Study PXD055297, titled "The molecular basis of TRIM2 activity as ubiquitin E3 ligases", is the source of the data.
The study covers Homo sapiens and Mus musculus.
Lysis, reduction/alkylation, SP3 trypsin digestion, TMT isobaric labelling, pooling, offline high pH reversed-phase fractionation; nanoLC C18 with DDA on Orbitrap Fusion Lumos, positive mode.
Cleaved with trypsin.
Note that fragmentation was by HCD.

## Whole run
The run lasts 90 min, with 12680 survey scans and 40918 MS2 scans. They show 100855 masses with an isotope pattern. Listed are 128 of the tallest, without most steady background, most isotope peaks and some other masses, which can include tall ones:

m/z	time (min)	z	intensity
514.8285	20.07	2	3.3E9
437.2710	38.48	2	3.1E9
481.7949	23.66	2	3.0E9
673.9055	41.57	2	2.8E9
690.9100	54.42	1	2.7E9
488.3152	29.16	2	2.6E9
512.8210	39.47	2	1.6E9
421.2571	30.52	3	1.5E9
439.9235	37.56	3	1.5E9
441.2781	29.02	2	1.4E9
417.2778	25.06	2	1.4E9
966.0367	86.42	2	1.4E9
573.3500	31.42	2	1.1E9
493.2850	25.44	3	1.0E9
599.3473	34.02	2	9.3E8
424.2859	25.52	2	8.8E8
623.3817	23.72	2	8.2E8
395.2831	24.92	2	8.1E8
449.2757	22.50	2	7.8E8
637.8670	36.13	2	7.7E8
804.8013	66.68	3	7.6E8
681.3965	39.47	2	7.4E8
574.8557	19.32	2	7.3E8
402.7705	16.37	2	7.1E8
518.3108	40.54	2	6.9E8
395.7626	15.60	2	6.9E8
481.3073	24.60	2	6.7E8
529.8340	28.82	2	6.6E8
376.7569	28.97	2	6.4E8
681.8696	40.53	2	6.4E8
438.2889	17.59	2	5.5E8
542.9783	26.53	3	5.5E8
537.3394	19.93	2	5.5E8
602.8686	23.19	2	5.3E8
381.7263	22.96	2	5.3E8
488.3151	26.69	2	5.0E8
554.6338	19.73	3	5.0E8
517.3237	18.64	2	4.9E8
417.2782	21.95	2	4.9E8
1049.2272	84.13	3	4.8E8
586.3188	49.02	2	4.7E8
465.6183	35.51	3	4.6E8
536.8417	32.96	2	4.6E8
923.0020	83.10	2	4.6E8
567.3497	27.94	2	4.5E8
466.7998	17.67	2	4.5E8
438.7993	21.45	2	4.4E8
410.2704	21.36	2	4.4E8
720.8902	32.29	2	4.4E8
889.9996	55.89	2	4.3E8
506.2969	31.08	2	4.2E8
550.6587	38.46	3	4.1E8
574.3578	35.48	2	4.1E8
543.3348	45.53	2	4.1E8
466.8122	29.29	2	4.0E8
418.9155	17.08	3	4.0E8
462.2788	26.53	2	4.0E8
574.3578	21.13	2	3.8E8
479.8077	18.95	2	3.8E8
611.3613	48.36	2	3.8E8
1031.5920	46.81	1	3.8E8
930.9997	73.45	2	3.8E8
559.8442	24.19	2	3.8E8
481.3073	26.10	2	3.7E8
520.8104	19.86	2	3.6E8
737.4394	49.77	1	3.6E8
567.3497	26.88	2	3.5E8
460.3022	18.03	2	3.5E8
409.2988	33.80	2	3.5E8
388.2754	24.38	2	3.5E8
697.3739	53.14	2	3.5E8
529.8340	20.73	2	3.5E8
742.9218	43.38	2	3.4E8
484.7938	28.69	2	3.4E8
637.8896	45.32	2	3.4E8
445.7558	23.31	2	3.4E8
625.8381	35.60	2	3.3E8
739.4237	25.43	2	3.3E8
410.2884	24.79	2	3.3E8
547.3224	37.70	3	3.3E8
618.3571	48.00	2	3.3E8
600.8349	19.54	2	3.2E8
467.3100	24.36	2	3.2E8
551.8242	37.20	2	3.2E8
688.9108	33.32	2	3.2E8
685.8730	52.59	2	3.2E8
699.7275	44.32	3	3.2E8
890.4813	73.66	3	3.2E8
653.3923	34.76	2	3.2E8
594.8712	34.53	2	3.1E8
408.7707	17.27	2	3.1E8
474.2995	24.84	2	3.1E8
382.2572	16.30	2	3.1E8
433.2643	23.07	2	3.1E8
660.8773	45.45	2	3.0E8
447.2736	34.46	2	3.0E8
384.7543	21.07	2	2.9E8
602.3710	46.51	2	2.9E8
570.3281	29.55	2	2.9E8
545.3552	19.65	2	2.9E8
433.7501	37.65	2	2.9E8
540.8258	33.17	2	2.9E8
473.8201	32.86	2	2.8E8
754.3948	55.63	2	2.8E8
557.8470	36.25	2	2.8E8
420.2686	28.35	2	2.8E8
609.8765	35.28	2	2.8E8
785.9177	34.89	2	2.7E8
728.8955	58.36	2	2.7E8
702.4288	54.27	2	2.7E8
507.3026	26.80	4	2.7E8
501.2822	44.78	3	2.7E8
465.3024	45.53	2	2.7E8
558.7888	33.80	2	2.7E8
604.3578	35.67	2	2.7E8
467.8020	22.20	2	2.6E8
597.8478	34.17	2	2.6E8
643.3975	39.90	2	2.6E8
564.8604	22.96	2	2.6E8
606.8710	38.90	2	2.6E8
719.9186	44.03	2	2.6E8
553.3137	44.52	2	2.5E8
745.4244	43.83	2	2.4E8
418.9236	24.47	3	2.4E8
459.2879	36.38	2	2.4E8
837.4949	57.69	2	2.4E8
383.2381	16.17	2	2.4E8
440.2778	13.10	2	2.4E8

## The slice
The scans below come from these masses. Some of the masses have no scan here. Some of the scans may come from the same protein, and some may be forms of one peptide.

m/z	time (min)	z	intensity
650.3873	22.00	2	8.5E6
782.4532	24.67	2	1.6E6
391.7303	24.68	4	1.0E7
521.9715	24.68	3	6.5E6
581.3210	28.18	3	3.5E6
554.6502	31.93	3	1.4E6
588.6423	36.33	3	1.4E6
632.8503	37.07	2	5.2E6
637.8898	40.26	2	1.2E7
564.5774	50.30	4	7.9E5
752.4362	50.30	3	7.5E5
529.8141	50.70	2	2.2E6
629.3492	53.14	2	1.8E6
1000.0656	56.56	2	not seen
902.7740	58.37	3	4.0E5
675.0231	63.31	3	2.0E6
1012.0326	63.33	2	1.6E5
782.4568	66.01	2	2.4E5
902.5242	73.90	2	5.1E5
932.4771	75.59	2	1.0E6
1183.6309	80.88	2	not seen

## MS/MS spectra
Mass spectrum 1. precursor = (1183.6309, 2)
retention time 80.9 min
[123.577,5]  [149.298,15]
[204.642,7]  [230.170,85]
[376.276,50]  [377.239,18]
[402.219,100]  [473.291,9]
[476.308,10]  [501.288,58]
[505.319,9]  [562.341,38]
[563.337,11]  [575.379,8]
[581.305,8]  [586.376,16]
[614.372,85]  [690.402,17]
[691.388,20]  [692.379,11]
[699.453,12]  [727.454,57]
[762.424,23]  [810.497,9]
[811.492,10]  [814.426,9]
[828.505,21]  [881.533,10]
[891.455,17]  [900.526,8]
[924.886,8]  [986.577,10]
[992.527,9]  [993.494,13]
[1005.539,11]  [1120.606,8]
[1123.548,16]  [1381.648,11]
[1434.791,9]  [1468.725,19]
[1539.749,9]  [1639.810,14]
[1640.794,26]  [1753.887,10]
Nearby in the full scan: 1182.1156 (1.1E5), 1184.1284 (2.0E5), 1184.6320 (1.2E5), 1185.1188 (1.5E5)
Proposed peptides:
- (tmt)-GDVLITASTGVMTEAEGEK(tmt) 99%
Protein: Calpain-7 (Capn7, Q9R1S8)
Interpreted peaks:
whole tag: 230.170
y1: 376.276
b2: 402.219
a3: 473.291
b3: 501.288
y2: 505.319
y3: 562.341
a4: 586.376
b4: 614.372
y4: 691.388
b5: 727.454
y5: 762.424
b6-H2O: 810.497
b6: 828.505
b7-H2O: 881.533
y6: 891.455
b8: 986.577
y8: 1123.548
y14: 1639.810

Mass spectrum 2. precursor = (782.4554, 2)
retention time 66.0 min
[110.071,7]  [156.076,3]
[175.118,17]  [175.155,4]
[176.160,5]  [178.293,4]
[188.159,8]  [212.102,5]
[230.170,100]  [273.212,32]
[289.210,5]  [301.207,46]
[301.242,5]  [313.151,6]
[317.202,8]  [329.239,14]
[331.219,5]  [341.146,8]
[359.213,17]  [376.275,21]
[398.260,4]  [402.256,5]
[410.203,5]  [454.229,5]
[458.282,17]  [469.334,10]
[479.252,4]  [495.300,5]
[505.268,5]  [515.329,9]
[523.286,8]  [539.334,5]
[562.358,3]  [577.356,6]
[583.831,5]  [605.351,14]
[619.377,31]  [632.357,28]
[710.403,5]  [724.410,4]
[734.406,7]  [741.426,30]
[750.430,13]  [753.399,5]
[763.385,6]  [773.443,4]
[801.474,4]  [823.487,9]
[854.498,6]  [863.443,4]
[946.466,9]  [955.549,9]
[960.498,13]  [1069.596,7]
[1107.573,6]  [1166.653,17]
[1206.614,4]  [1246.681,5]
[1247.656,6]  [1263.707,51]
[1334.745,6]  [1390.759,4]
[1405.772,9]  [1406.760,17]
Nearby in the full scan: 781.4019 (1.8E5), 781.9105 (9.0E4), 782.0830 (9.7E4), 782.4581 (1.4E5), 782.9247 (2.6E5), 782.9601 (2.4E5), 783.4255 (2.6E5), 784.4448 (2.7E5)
Proposed peptides:
- (tmt)-APPNTLPENLLR 99%
Protein: Histone-lysine N-methyltransferase MECOM (Mecom, P14404)
Interpreted peaks:
y1: 175.118
whole tag: 230.170
a1: 273.212
b1: 301.207
internal-PNT: 313.151
internal-PEN: 341.146
b2: 398.260
internal-PPNT: 410.203
internal-LPEN: 454.229
y4: 515.329
internal-PPNTL: 523.286
y10^2: 583.831
y11^2: 632.357
b5: 710.403
y6: 741.426
precursor-H2O^2: 773.443
b6: 823.487
y8: 955.549
y9: 1069.596
y10: 1166.653
y11-NH3: 1246.681
y11: 1263.707

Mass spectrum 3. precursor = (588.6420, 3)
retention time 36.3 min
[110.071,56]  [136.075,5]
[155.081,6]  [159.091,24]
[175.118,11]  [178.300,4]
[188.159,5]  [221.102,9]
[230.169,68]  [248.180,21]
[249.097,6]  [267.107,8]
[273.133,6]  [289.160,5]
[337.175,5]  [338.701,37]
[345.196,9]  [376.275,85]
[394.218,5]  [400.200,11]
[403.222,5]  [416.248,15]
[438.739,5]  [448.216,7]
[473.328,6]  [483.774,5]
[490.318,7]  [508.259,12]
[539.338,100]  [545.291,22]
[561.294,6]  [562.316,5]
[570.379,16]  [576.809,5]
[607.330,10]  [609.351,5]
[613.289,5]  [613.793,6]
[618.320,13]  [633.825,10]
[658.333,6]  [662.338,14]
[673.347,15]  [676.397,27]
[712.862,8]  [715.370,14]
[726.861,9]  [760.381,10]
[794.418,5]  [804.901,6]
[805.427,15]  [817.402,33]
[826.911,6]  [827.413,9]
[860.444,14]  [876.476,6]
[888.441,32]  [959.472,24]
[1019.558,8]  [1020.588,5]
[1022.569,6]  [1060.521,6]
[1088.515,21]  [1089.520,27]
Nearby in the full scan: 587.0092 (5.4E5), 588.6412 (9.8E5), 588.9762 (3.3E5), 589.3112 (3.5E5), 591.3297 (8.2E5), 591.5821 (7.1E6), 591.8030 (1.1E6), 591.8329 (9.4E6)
Proposed peptides:
- (tmt)-WEQSGAAEHYK(tmt) 99%
Protein: H-2 class I histocompatibility antigen, D-B alpha chain (H2-D1, P01899)
Interpreted peaks:
imm. H: 110.071
imm. Y: 136.075
imm. W: 159.091
whole tag: 230.169
internal-EH-H2O: 249.097
internal-EH: 267.107
y3^2: 338.701
y1: 376.275
y4-H2O^2: 394.218
y4^2: 403.222
b1: 416.248
y5^2: 438.739
y2: 539.338
b2: 545.291
b9^2: 613.289
b9^2+i: 613.793
b3: 673.347
y3: 676.397
b4: 760.381
b5: 817.402
a6: 860.444
y5: 876.476
b6: 888.441
b7: 959.472
a8: 1060.521
b8: 1088.515
b8+i: 1089.520

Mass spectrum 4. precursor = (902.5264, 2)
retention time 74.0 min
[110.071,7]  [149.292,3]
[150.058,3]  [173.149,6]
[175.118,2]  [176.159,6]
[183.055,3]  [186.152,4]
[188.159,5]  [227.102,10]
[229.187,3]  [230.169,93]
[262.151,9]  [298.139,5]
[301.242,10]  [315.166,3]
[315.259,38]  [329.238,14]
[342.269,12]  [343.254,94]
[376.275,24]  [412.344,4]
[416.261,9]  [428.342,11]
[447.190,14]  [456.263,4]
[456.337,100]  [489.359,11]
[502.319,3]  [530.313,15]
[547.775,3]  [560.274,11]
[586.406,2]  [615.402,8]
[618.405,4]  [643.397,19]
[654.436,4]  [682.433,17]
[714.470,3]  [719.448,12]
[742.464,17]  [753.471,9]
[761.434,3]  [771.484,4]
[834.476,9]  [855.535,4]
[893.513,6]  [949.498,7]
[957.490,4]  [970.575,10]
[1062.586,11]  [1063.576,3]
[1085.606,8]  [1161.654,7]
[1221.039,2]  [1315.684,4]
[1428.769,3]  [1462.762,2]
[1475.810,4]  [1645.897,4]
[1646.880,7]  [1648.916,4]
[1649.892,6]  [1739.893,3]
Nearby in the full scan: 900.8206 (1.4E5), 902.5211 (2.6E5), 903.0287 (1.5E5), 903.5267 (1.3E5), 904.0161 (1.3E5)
Proposed peptides:
- (tmt)-VSNLVIDDTELK(tmt) 99%
Protein: Adenylyl cyclase-associated protein 1 (Cap1, P40124)
Interpreted peaks:
whole tag: 230.169
a1: 301.242
internal-SNL: 315.166
b1: 329.238
y1: 376.275
y2: 489.359
a3: 502.319
b3: 530.313
a4: 615.402
y3: 618.405
b4: 643.397
a5: 714.470
y4: 719.448
b5: 742.464
y5: 834.476
precursor-H2O^2: 893.513
y6: 949.498
b7: 970.575
y7: 1062.586
b8: 1085.606
y8: 1161.654
b10: 1315.684
b11: 1428.769
y11: 1475.810

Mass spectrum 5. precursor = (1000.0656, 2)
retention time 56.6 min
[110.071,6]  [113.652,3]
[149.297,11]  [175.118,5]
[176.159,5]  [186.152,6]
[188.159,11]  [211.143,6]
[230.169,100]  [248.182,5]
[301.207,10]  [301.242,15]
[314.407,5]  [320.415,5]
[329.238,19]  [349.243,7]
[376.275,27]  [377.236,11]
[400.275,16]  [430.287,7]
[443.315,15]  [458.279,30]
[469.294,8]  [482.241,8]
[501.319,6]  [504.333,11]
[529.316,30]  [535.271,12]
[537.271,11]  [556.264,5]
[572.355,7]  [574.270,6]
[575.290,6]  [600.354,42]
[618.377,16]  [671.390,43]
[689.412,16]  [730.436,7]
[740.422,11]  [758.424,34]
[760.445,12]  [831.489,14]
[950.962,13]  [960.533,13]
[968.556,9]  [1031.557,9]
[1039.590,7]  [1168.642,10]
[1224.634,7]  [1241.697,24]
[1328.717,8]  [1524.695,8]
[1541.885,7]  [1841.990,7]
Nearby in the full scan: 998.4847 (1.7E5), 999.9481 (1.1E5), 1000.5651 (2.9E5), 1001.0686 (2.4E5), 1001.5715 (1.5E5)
Proposed peptides:
- (tmt)-VEAAASPIAEAAANQK(tmt) 99%
Protein: Coiled-coil domain-containing protein 8 homolog (Ccdc8, D3YZV8)
Interpreted peaks:
internal-PI: 211.143
whole tag: 230.169
a1: 301.242
b1: 329.238
y1: 376.275
a2: 430.287
b2: 458.279
a3: 501.319
y2: 504.333
b3: 529.316
a4: 572.355
b4: 600.354
y3: 618.377
b5: 671.390
y4: 689.412
b6-H2O: 740.422
b6: 758.424
y5: 760.445
y6: 831.489
y7: 960.533
b8: 968.556
y8: 1031.557
b9: 1039.590
b10: 1168.642
y10: 1241.697
y11: 1328.717

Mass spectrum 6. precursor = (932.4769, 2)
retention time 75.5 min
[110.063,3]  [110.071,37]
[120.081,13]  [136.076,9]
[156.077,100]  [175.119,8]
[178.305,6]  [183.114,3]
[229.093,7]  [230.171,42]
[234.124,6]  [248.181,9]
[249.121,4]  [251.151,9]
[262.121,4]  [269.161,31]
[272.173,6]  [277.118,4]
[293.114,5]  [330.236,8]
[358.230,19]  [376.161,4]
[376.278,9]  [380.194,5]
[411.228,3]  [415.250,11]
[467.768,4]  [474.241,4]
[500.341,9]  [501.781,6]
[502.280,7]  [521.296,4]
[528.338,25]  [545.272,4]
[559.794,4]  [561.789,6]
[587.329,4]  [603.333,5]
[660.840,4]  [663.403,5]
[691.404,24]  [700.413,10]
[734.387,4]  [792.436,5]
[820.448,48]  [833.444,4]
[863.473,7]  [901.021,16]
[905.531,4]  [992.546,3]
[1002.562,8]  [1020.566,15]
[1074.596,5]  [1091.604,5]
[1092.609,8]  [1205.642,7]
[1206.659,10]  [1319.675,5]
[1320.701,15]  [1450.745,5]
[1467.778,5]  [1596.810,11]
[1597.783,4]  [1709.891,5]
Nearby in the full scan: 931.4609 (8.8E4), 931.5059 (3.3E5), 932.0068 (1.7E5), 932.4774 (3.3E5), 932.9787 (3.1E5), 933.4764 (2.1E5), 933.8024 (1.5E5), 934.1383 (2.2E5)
Proposed peptides:
- (tmt)-QGLYELSANNFELH 99%
Protein: Thioredoxin domain-containing protein 5 (Txndc5, Q91W90)
Interpreted peaks:
imm. H: 110.071
imm. F: 120.081
imm. Y: 136.076
y1: 156.077
internal-NN: 229.093
whole tag: 230.171
internal-NF-CO: 234.124
y2-H2O: 251.151
internal-NF: 262.121
y2: 269.161
internal-FE: 277.118
internal-YE: 293.114
a1: 330.236
b1: 358.230
internal-NNF: 376.161
y3-H2O: 380.194
b2: 415.250
a3: 500.341
b3: 528.338
y4: 545.272
a4: 663.403
b4: 691.404
b5: 820.448
b7-H2O: 1002.562
b7: 1020.566
b8: 1091.604
b9: 1205.642
b10: 1319.675

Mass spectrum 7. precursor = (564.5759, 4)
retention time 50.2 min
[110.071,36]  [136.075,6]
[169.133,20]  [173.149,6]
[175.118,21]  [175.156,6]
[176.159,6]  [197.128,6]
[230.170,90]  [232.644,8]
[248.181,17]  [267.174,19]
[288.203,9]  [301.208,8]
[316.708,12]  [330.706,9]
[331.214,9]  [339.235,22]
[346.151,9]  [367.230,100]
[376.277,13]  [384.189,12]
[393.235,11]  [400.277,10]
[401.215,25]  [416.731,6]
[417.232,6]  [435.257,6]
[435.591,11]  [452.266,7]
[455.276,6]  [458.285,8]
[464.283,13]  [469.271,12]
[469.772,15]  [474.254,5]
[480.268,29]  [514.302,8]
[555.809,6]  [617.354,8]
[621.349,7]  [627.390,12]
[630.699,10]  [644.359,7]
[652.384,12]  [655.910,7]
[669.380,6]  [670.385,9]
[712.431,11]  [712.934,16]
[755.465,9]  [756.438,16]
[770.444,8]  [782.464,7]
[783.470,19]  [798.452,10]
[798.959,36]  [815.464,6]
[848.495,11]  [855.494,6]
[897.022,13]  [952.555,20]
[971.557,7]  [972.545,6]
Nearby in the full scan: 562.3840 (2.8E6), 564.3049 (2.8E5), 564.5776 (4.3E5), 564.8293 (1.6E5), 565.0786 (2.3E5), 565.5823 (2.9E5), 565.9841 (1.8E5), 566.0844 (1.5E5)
Proposed peptides:
- (tmt)-HPPVGDNK(tmt)PVELLPER 99%
Protein: Histone-lysine N-methyltransferase MECOM (Mecom, P14404)
Interpreted peaks:
imm. H: 110.071
y1: 175.118
whole tag: 230.170
b2^2: 232.644
b4^2: 330.706
a1: 339.235
b1: 367.230
y3-NH3: 384.189
y3: 401.215
b6^2: 416.731
b6^2+i: 417.232
b8^3: 435.257
b2: 464.283
y4: 514.302
y5: 627.390
internal-GDNK(tmt): 644.359
b8^2: 652.384
y10^2: 712.431
y10^2+i: 712.934
y6: 756.438
y12^2: 798.452
y7: 855.494
y8: 952.555

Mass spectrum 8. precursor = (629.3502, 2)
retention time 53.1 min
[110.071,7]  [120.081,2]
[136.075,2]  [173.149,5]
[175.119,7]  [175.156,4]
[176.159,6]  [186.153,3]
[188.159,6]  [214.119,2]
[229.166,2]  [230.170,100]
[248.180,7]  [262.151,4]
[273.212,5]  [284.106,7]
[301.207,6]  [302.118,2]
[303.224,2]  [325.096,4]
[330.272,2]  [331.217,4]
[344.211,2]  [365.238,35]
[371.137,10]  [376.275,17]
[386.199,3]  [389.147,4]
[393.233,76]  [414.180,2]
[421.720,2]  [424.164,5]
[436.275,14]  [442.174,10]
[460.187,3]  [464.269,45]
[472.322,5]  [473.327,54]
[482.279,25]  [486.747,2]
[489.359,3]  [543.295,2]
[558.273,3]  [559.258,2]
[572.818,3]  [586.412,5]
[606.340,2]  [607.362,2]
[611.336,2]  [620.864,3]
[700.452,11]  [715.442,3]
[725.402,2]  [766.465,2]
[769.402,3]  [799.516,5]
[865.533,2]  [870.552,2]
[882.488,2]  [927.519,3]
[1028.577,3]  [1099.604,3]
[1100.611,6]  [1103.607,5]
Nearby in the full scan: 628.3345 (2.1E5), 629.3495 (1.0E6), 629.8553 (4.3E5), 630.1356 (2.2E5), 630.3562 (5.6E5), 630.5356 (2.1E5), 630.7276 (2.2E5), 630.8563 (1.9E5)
Proposed peptides: no confident match

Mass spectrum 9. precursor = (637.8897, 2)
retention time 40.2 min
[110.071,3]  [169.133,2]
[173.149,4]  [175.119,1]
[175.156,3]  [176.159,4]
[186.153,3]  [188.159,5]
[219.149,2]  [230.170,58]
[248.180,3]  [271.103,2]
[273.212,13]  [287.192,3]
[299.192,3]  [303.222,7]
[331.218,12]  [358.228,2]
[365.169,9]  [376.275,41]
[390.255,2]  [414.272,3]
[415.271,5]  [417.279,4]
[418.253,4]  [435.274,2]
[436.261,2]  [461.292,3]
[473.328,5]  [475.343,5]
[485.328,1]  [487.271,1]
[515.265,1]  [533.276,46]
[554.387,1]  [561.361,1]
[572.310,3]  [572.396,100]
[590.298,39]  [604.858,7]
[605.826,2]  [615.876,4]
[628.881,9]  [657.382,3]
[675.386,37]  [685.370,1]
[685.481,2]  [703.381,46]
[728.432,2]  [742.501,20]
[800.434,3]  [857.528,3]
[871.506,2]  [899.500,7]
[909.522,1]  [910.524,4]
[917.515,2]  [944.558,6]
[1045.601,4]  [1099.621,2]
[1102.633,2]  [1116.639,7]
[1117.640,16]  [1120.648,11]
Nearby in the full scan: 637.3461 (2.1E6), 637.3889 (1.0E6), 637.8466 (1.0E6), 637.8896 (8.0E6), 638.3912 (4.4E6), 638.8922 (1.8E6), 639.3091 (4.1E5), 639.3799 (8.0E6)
Proposed peptides:
- (tmt)-TSDGIPVK(tmt) 99%
Protein: RNA binding motif protein 6 (Rbm6, S4R1W5)
Interpreted peaks:
whole tag: 230.170
a1: 303.222
b1: 331.218
y1: 376.275
a2: 390.255
b2: 418.253
y2: 475.343
b3-H2O: 515.265
b3: 533.276
y3-H2O: 554.387
y3: 572.396
b4: 590.298
precursor-H2O^2: 628.881
a5: 675.386
b5-H2O: 685.370
y4: 685.481
b5: 703.381
y5: 742.501
b6: 800.434
y6: 857.528
a7: 871.506
b7: 899.500
y7: 944.558

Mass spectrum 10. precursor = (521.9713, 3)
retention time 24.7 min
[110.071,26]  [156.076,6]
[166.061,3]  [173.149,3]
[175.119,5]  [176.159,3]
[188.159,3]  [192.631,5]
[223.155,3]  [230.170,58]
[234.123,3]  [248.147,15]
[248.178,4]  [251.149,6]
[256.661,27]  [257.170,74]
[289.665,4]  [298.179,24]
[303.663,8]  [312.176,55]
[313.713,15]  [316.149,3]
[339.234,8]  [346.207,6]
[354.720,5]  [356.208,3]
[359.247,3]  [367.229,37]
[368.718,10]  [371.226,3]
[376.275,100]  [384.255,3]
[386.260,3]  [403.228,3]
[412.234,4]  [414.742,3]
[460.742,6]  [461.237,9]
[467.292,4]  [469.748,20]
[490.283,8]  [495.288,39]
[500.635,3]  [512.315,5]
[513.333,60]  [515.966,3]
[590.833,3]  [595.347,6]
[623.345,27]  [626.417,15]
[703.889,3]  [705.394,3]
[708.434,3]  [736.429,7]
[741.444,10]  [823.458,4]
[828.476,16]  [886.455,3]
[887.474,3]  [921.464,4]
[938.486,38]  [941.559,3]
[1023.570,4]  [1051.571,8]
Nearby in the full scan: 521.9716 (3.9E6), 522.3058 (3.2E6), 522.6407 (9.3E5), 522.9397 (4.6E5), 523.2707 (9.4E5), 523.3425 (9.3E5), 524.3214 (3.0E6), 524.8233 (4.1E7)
Proposed peptides:
- (tmt)-HQQLSDLHK(tmt) 99%
Protein: RNA binding motif protein 6 (Rbm6, S4R1W5) (or a close relative)
Interpreted peaks:
imm. H: 110.071
internal-LH-CO: 223.155
whole tag: 230.170
b2^2: 248.147
internal-LH: 251.149
y2^2: 257.170
b3-NH3^2: 303.663
b3^2: 312.176
y3^2: 313.713
internal-LSD: 316.149
a1: 339.234
y1-NH3: 359.247
b1: 367.229
b4^2: 368.718
y4^2: 371.226
y1: 376.275
b5-H2O^2: 403.228
b5^2: 412.234
y5^2: 414.742
b6-H2O^2: 460.742
b6-NH3^2: 461.237
a2: 467.292
b6^2: 469.748
b2: 495.288
y2: 513.333
precursor-H2O^3: 515.966
y8-NH3^2: 590.833
a3: 595.347
b3: 623.345
y3: 626.417
a4: 708.434
b4: 736.429
y4: 741.444
b5: 823.458
y5: 828.476
b6-NH3: 921.464
b6: 938.486
y6: 941.559
a7: 1023.570
b7: 1051.571

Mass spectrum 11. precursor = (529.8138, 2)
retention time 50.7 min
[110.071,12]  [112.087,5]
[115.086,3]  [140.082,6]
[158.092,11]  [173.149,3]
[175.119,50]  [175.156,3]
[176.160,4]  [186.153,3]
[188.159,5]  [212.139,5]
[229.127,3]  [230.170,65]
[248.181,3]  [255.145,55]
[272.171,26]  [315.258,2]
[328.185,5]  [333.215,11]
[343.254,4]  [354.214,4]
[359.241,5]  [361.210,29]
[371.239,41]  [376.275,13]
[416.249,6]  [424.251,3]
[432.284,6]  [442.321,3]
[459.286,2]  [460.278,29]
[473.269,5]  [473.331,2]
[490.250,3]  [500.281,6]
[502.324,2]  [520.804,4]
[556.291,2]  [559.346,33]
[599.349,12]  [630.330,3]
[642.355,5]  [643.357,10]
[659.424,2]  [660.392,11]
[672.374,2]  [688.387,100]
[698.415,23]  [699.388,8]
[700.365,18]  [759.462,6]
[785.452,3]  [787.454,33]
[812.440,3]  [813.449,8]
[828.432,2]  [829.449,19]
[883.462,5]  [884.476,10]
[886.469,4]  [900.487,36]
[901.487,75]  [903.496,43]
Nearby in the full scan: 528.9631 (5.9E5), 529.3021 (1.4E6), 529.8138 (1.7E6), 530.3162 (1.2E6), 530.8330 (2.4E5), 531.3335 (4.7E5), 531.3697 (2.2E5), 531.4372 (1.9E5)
Proposed peptides:
- (tmt)-MVVDLPR 95%
Protein: Ribonuclease K6 (Rnase6, Q9D244)
Interpreted peaks:
imm. R-NH3: 112.087
y1-NH3: 158.092
y1: 175.119
whole tag: 230.170
y2-NH3: 255.145
y2: 272.171
internal-VDL: 328.185
a1: 333.215
b1: 361.210
a2: 432.284
b2: 460.278
y4: 500.281
precursor-H2O^2: 520.804
b3: 559.346
y5: 599.349
y6: 698.415
a5: 759.462
b5: 787.454

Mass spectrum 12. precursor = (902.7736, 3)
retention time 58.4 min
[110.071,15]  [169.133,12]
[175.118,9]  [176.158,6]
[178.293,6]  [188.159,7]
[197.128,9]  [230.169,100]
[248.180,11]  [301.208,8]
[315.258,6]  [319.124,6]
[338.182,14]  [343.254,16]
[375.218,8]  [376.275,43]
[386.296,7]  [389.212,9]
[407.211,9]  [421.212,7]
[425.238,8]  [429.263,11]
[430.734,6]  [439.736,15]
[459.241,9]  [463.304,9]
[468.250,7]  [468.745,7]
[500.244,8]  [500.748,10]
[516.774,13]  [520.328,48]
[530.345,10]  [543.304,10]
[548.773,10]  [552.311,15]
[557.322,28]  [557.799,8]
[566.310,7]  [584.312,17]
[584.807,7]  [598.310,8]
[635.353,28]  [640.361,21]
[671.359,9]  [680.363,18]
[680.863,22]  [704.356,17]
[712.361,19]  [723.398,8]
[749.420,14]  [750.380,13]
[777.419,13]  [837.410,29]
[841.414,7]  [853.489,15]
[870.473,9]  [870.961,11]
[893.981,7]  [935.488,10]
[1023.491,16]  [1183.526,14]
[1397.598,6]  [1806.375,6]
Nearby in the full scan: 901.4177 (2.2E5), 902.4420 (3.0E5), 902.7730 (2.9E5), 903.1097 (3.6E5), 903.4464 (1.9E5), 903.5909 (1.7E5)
Proposed peptides: unidentified

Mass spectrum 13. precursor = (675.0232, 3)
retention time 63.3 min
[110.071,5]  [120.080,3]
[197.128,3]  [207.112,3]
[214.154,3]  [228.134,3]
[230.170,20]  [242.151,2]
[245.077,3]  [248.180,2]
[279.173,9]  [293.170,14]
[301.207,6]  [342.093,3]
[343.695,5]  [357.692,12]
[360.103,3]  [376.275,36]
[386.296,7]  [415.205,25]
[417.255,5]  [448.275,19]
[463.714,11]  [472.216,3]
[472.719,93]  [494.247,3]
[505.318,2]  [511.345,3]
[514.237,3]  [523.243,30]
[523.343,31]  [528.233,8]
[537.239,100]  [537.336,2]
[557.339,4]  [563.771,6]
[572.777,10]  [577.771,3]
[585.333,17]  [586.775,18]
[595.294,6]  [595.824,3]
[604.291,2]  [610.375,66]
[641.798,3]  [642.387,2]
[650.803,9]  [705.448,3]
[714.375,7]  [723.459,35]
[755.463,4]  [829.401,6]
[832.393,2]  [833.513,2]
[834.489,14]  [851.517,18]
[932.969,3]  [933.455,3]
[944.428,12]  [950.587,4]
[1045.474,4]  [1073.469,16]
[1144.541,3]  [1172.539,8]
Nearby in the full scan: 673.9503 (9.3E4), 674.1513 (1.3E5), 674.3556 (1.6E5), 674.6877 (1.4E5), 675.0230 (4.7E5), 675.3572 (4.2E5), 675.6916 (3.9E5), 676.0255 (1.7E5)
Proposed peptides:
- (tmt)-AFHEDDEVQLSFK(tmt) 99%
Protein: Platelet-derived growth factor receptor beta (Pdgfrb, P05622)
Interpreted peaks:
imm. H: 110.071
imm. F: 120.080
internal-QL-CO: 214.154
internal-VQ: 228.134
whole tag: 230.170
internal-QL: 242.151
internal-ED: 245.077
b3^2: 293.170
b1: 301.207
internal-EDD-H2O: 342.093
b4^2: 357.692
internal-EDD: 360.103
y1: 376.275
b5^2: 415.205
y5-H2O^2: 417.255
b2: 448.275
b6-H2O^2: 463.714
b6^2: 472.719
y2: 523.343
b7-H2O^2: 528.233
b7^2: 537.239
a3: 557.339
b8-H2O^2: 577.771
b3: 585.333
b8^2: 586.775
y3: 610.375
b9-H2O^2: 641.798
b9^2: 650.803
y4-H2O: 705.448
b4: 714.375
y4: 723.459
b5: 829.401
y5-H2O: 833.513
y5-NH3: 834.489
y5: 851.517
b6: 944.428
y6: 950.587
a7: 1045.474
b7: 1073.469
a8: 1144.541
b8: 1172.539

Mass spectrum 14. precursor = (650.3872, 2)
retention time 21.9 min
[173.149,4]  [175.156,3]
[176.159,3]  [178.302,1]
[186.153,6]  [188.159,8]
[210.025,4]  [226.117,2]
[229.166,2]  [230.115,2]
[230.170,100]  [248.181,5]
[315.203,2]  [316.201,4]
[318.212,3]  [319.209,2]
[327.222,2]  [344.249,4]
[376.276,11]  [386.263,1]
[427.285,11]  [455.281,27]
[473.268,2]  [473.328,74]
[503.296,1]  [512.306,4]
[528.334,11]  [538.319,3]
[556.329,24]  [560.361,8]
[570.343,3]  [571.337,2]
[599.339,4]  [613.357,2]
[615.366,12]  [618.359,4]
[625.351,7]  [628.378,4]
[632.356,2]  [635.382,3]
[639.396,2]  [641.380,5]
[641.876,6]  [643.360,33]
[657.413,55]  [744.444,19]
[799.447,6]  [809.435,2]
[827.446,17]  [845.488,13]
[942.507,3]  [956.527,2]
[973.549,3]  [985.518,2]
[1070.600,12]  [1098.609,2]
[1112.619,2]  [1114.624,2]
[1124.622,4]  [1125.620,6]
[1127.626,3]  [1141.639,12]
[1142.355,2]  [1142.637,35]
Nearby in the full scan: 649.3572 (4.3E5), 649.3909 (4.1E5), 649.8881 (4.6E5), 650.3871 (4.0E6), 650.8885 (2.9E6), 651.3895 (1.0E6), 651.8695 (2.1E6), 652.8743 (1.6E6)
Proposed peptides:
- (tmt)-PQTSPSPK(tmt) 99%
Protein: Adenylyl cyclase-associated protein 1 (Cap1, P40124)
Interpreted peaks:
internal-QT: 230.115
whole tag: 230.170
b1: 327.222
y1: 376.276
a2: 427.285
b2: 455.281
y2: 473.328
a3: 528.334
b3-H2O: 538.319
b3: 556.329
y3: 560.361
a4: 615.366
b4-H2O: 625.351
y4-H2O: 639.396
precursor-H2O^2: 641.380
precursor-NH3^2: 641.876
b4: 643.360
y4: 657.413
y5: 744.444
a6: 799.447
b6-H2O: 809.435
b6: 827.446
y6: 845.488
y7-NH3: 956.527
y7: 973.549

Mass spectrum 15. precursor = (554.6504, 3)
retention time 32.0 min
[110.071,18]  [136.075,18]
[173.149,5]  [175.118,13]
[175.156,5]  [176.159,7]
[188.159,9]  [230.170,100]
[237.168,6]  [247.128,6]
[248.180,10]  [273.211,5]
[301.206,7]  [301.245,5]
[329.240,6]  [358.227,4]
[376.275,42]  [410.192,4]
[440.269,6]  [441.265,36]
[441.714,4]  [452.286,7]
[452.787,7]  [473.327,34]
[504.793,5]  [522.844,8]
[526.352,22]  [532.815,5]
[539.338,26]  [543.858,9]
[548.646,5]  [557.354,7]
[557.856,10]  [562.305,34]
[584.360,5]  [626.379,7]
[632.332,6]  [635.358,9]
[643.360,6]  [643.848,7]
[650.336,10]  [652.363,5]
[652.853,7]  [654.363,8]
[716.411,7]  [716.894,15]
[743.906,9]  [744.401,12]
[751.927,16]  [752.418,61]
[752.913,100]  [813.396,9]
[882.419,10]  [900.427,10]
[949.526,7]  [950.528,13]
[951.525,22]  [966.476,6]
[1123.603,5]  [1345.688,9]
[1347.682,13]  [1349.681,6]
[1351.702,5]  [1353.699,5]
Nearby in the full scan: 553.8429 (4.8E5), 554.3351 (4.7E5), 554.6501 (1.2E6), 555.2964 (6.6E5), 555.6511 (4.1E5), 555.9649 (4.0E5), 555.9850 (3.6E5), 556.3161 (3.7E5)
Proposed peptides:
- (tmt)-YK(tmt)EEDYK(tmt) 99%
Protein: Histone-lysine N-methyltransferase MECOM (Mecom, P14404)
Interpreted peaks:
imm. Y: 136.075
whole tag: 230.170
y1: 376.275
b3^2: 440.269
b4^2: 504.793
y2: 539.338
precursor-H2O^3: 548.646
b5^2: 562.305
y6^2: 635.358
y3: 654.363
b5: 1123.603

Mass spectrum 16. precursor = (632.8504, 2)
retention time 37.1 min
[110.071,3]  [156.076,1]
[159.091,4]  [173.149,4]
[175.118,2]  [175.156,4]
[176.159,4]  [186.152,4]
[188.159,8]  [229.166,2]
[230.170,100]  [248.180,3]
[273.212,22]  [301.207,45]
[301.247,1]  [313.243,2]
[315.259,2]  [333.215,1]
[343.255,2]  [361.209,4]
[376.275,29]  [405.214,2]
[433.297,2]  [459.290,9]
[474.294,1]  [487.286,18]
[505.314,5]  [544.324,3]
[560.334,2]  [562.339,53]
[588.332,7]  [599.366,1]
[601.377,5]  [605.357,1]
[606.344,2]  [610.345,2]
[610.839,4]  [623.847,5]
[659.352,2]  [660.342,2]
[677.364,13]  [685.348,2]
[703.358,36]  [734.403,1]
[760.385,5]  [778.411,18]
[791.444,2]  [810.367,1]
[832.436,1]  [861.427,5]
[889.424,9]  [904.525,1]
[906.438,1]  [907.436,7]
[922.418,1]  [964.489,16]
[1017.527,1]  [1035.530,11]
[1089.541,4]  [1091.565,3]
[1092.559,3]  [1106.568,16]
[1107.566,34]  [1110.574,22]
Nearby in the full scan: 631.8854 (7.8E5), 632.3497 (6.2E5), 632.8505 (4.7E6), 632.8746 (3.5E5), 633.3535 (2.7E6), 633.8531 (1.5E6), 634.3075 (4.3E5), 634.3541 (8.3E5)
Proposed peptides:
- (tmt)-AWTDGEK(tmt) 99%
Protein: Teneurin-4 (Tenm4, Q3UHK6)
Interpreted peaks:
imm. W: 159.091
whole tag: 230.170
a1: 273.212
b1: 301.207
y1: 376.275
a2: 459.290
b2: 487.286
y2: 505.314
y3-H2O: 544.324
a3: 560.334
y3: 562.339
b3: 588.332
precursor-H2O^2: 623.847
y4-H2O: 659.352
y4-NH3: 660.342
y4: 677.364
b4-H2O: 685.348
b4: 703.358
b5: 760.385
y5: 778.411
a6: 861.427
b6: 889.424
y6: 964.489

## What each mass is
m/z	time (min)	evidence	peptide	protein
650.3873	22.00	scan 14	(tmt)-PQTSPSPK(tmt)	Cap1
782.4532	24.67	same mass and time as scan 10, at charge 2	(tmt)-HQQLSDLHK(tmt)	Rbm6 (or a close relative)
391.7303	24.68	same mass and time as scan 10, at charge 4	(tmt)-HQQLSDLHK(tmt)	Rbm6 (or a close relative)
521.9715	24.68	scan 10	(tmt)-HQQLSDLHK(tmt)	Rbm6 (or a close relative)
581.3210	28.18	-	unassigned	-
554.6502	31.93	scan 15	(tmt)-YK(tmt)EEDYK(tmt)	Mecom
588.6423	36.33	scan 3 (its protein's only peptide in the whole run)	(tmt)-WEQSGAAEHYK(tmt)	H2-D1 (rests on one peptide)
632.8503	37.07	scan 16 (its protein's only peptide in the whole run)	(tmt)-AWTDGEK(tmt)	Tenm4 (rests on one peptide)
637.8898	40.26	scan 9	(tmt)-TSDGIPVK(tmt)	Rbm6
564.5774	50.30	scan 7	(tmt)-HPPVGDNK(tmt)PVELLPER	Mecom
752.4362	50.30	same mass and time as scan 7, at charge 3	(tmt)-HPPVGDNK(tmt)PVELLPER	Mecom
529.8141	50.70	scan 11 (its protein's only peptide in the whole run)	(tmt)-MVVDLPR	Rnase6 (rests on one peptide)
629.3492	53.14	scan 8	unassigned	-
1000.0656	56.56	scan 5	(tmt)-VEAAASPIAEAAANQK(tmt)	Ccdc8
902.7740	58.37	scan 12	unassigned	-
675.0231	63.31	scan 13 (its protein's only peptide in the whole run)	(tmt)-AFHEDDEVQLSFK(tmt)	Pdgfrb (rests on one peptide)
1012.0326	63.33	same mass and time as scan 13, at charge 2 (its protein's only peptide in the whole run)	(tmt)-AFHEDDEVQLSFK(tmt)	Pdgfrb (rests on one peptide)
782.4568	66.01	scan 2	(tmt)-APPNTLPENLLR	Mecom
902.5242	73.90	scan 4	(tmt)-VSNLVIDDTELK(tmt)	Cap1
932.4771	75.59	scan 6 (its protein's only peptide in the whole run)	(tmt)-QGLYELSANNFELH	Txndc5 (rests on one peptide)
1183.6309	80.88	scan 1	(tmt)-GDVLITASTGVMTEAEGEK(tmt)	Capn7

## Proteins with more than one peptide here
- Scans 2, 7 and 15: 3 peptides of Histone-lysine N-methyltransferase MECOM (Mecom, P14404). These scans cover residues 550-565, 897-908 and 1128-1134 of its 1232 residues.
- Scans 4 and 14: 2 peptides of Adenylyl cyclase-associated protein 1 (Cap1, P40124). These scans cover residues 304-311 and 336-347 of its 474 residues.
- Scans 9 and 10: 2 peptides of RNA binding motif protein 6 (Rbm6, S4R1W5). These scans cover residues 478-485 and 968-976 of its 1118 residues. 1 of the peptides could also come from a close relative.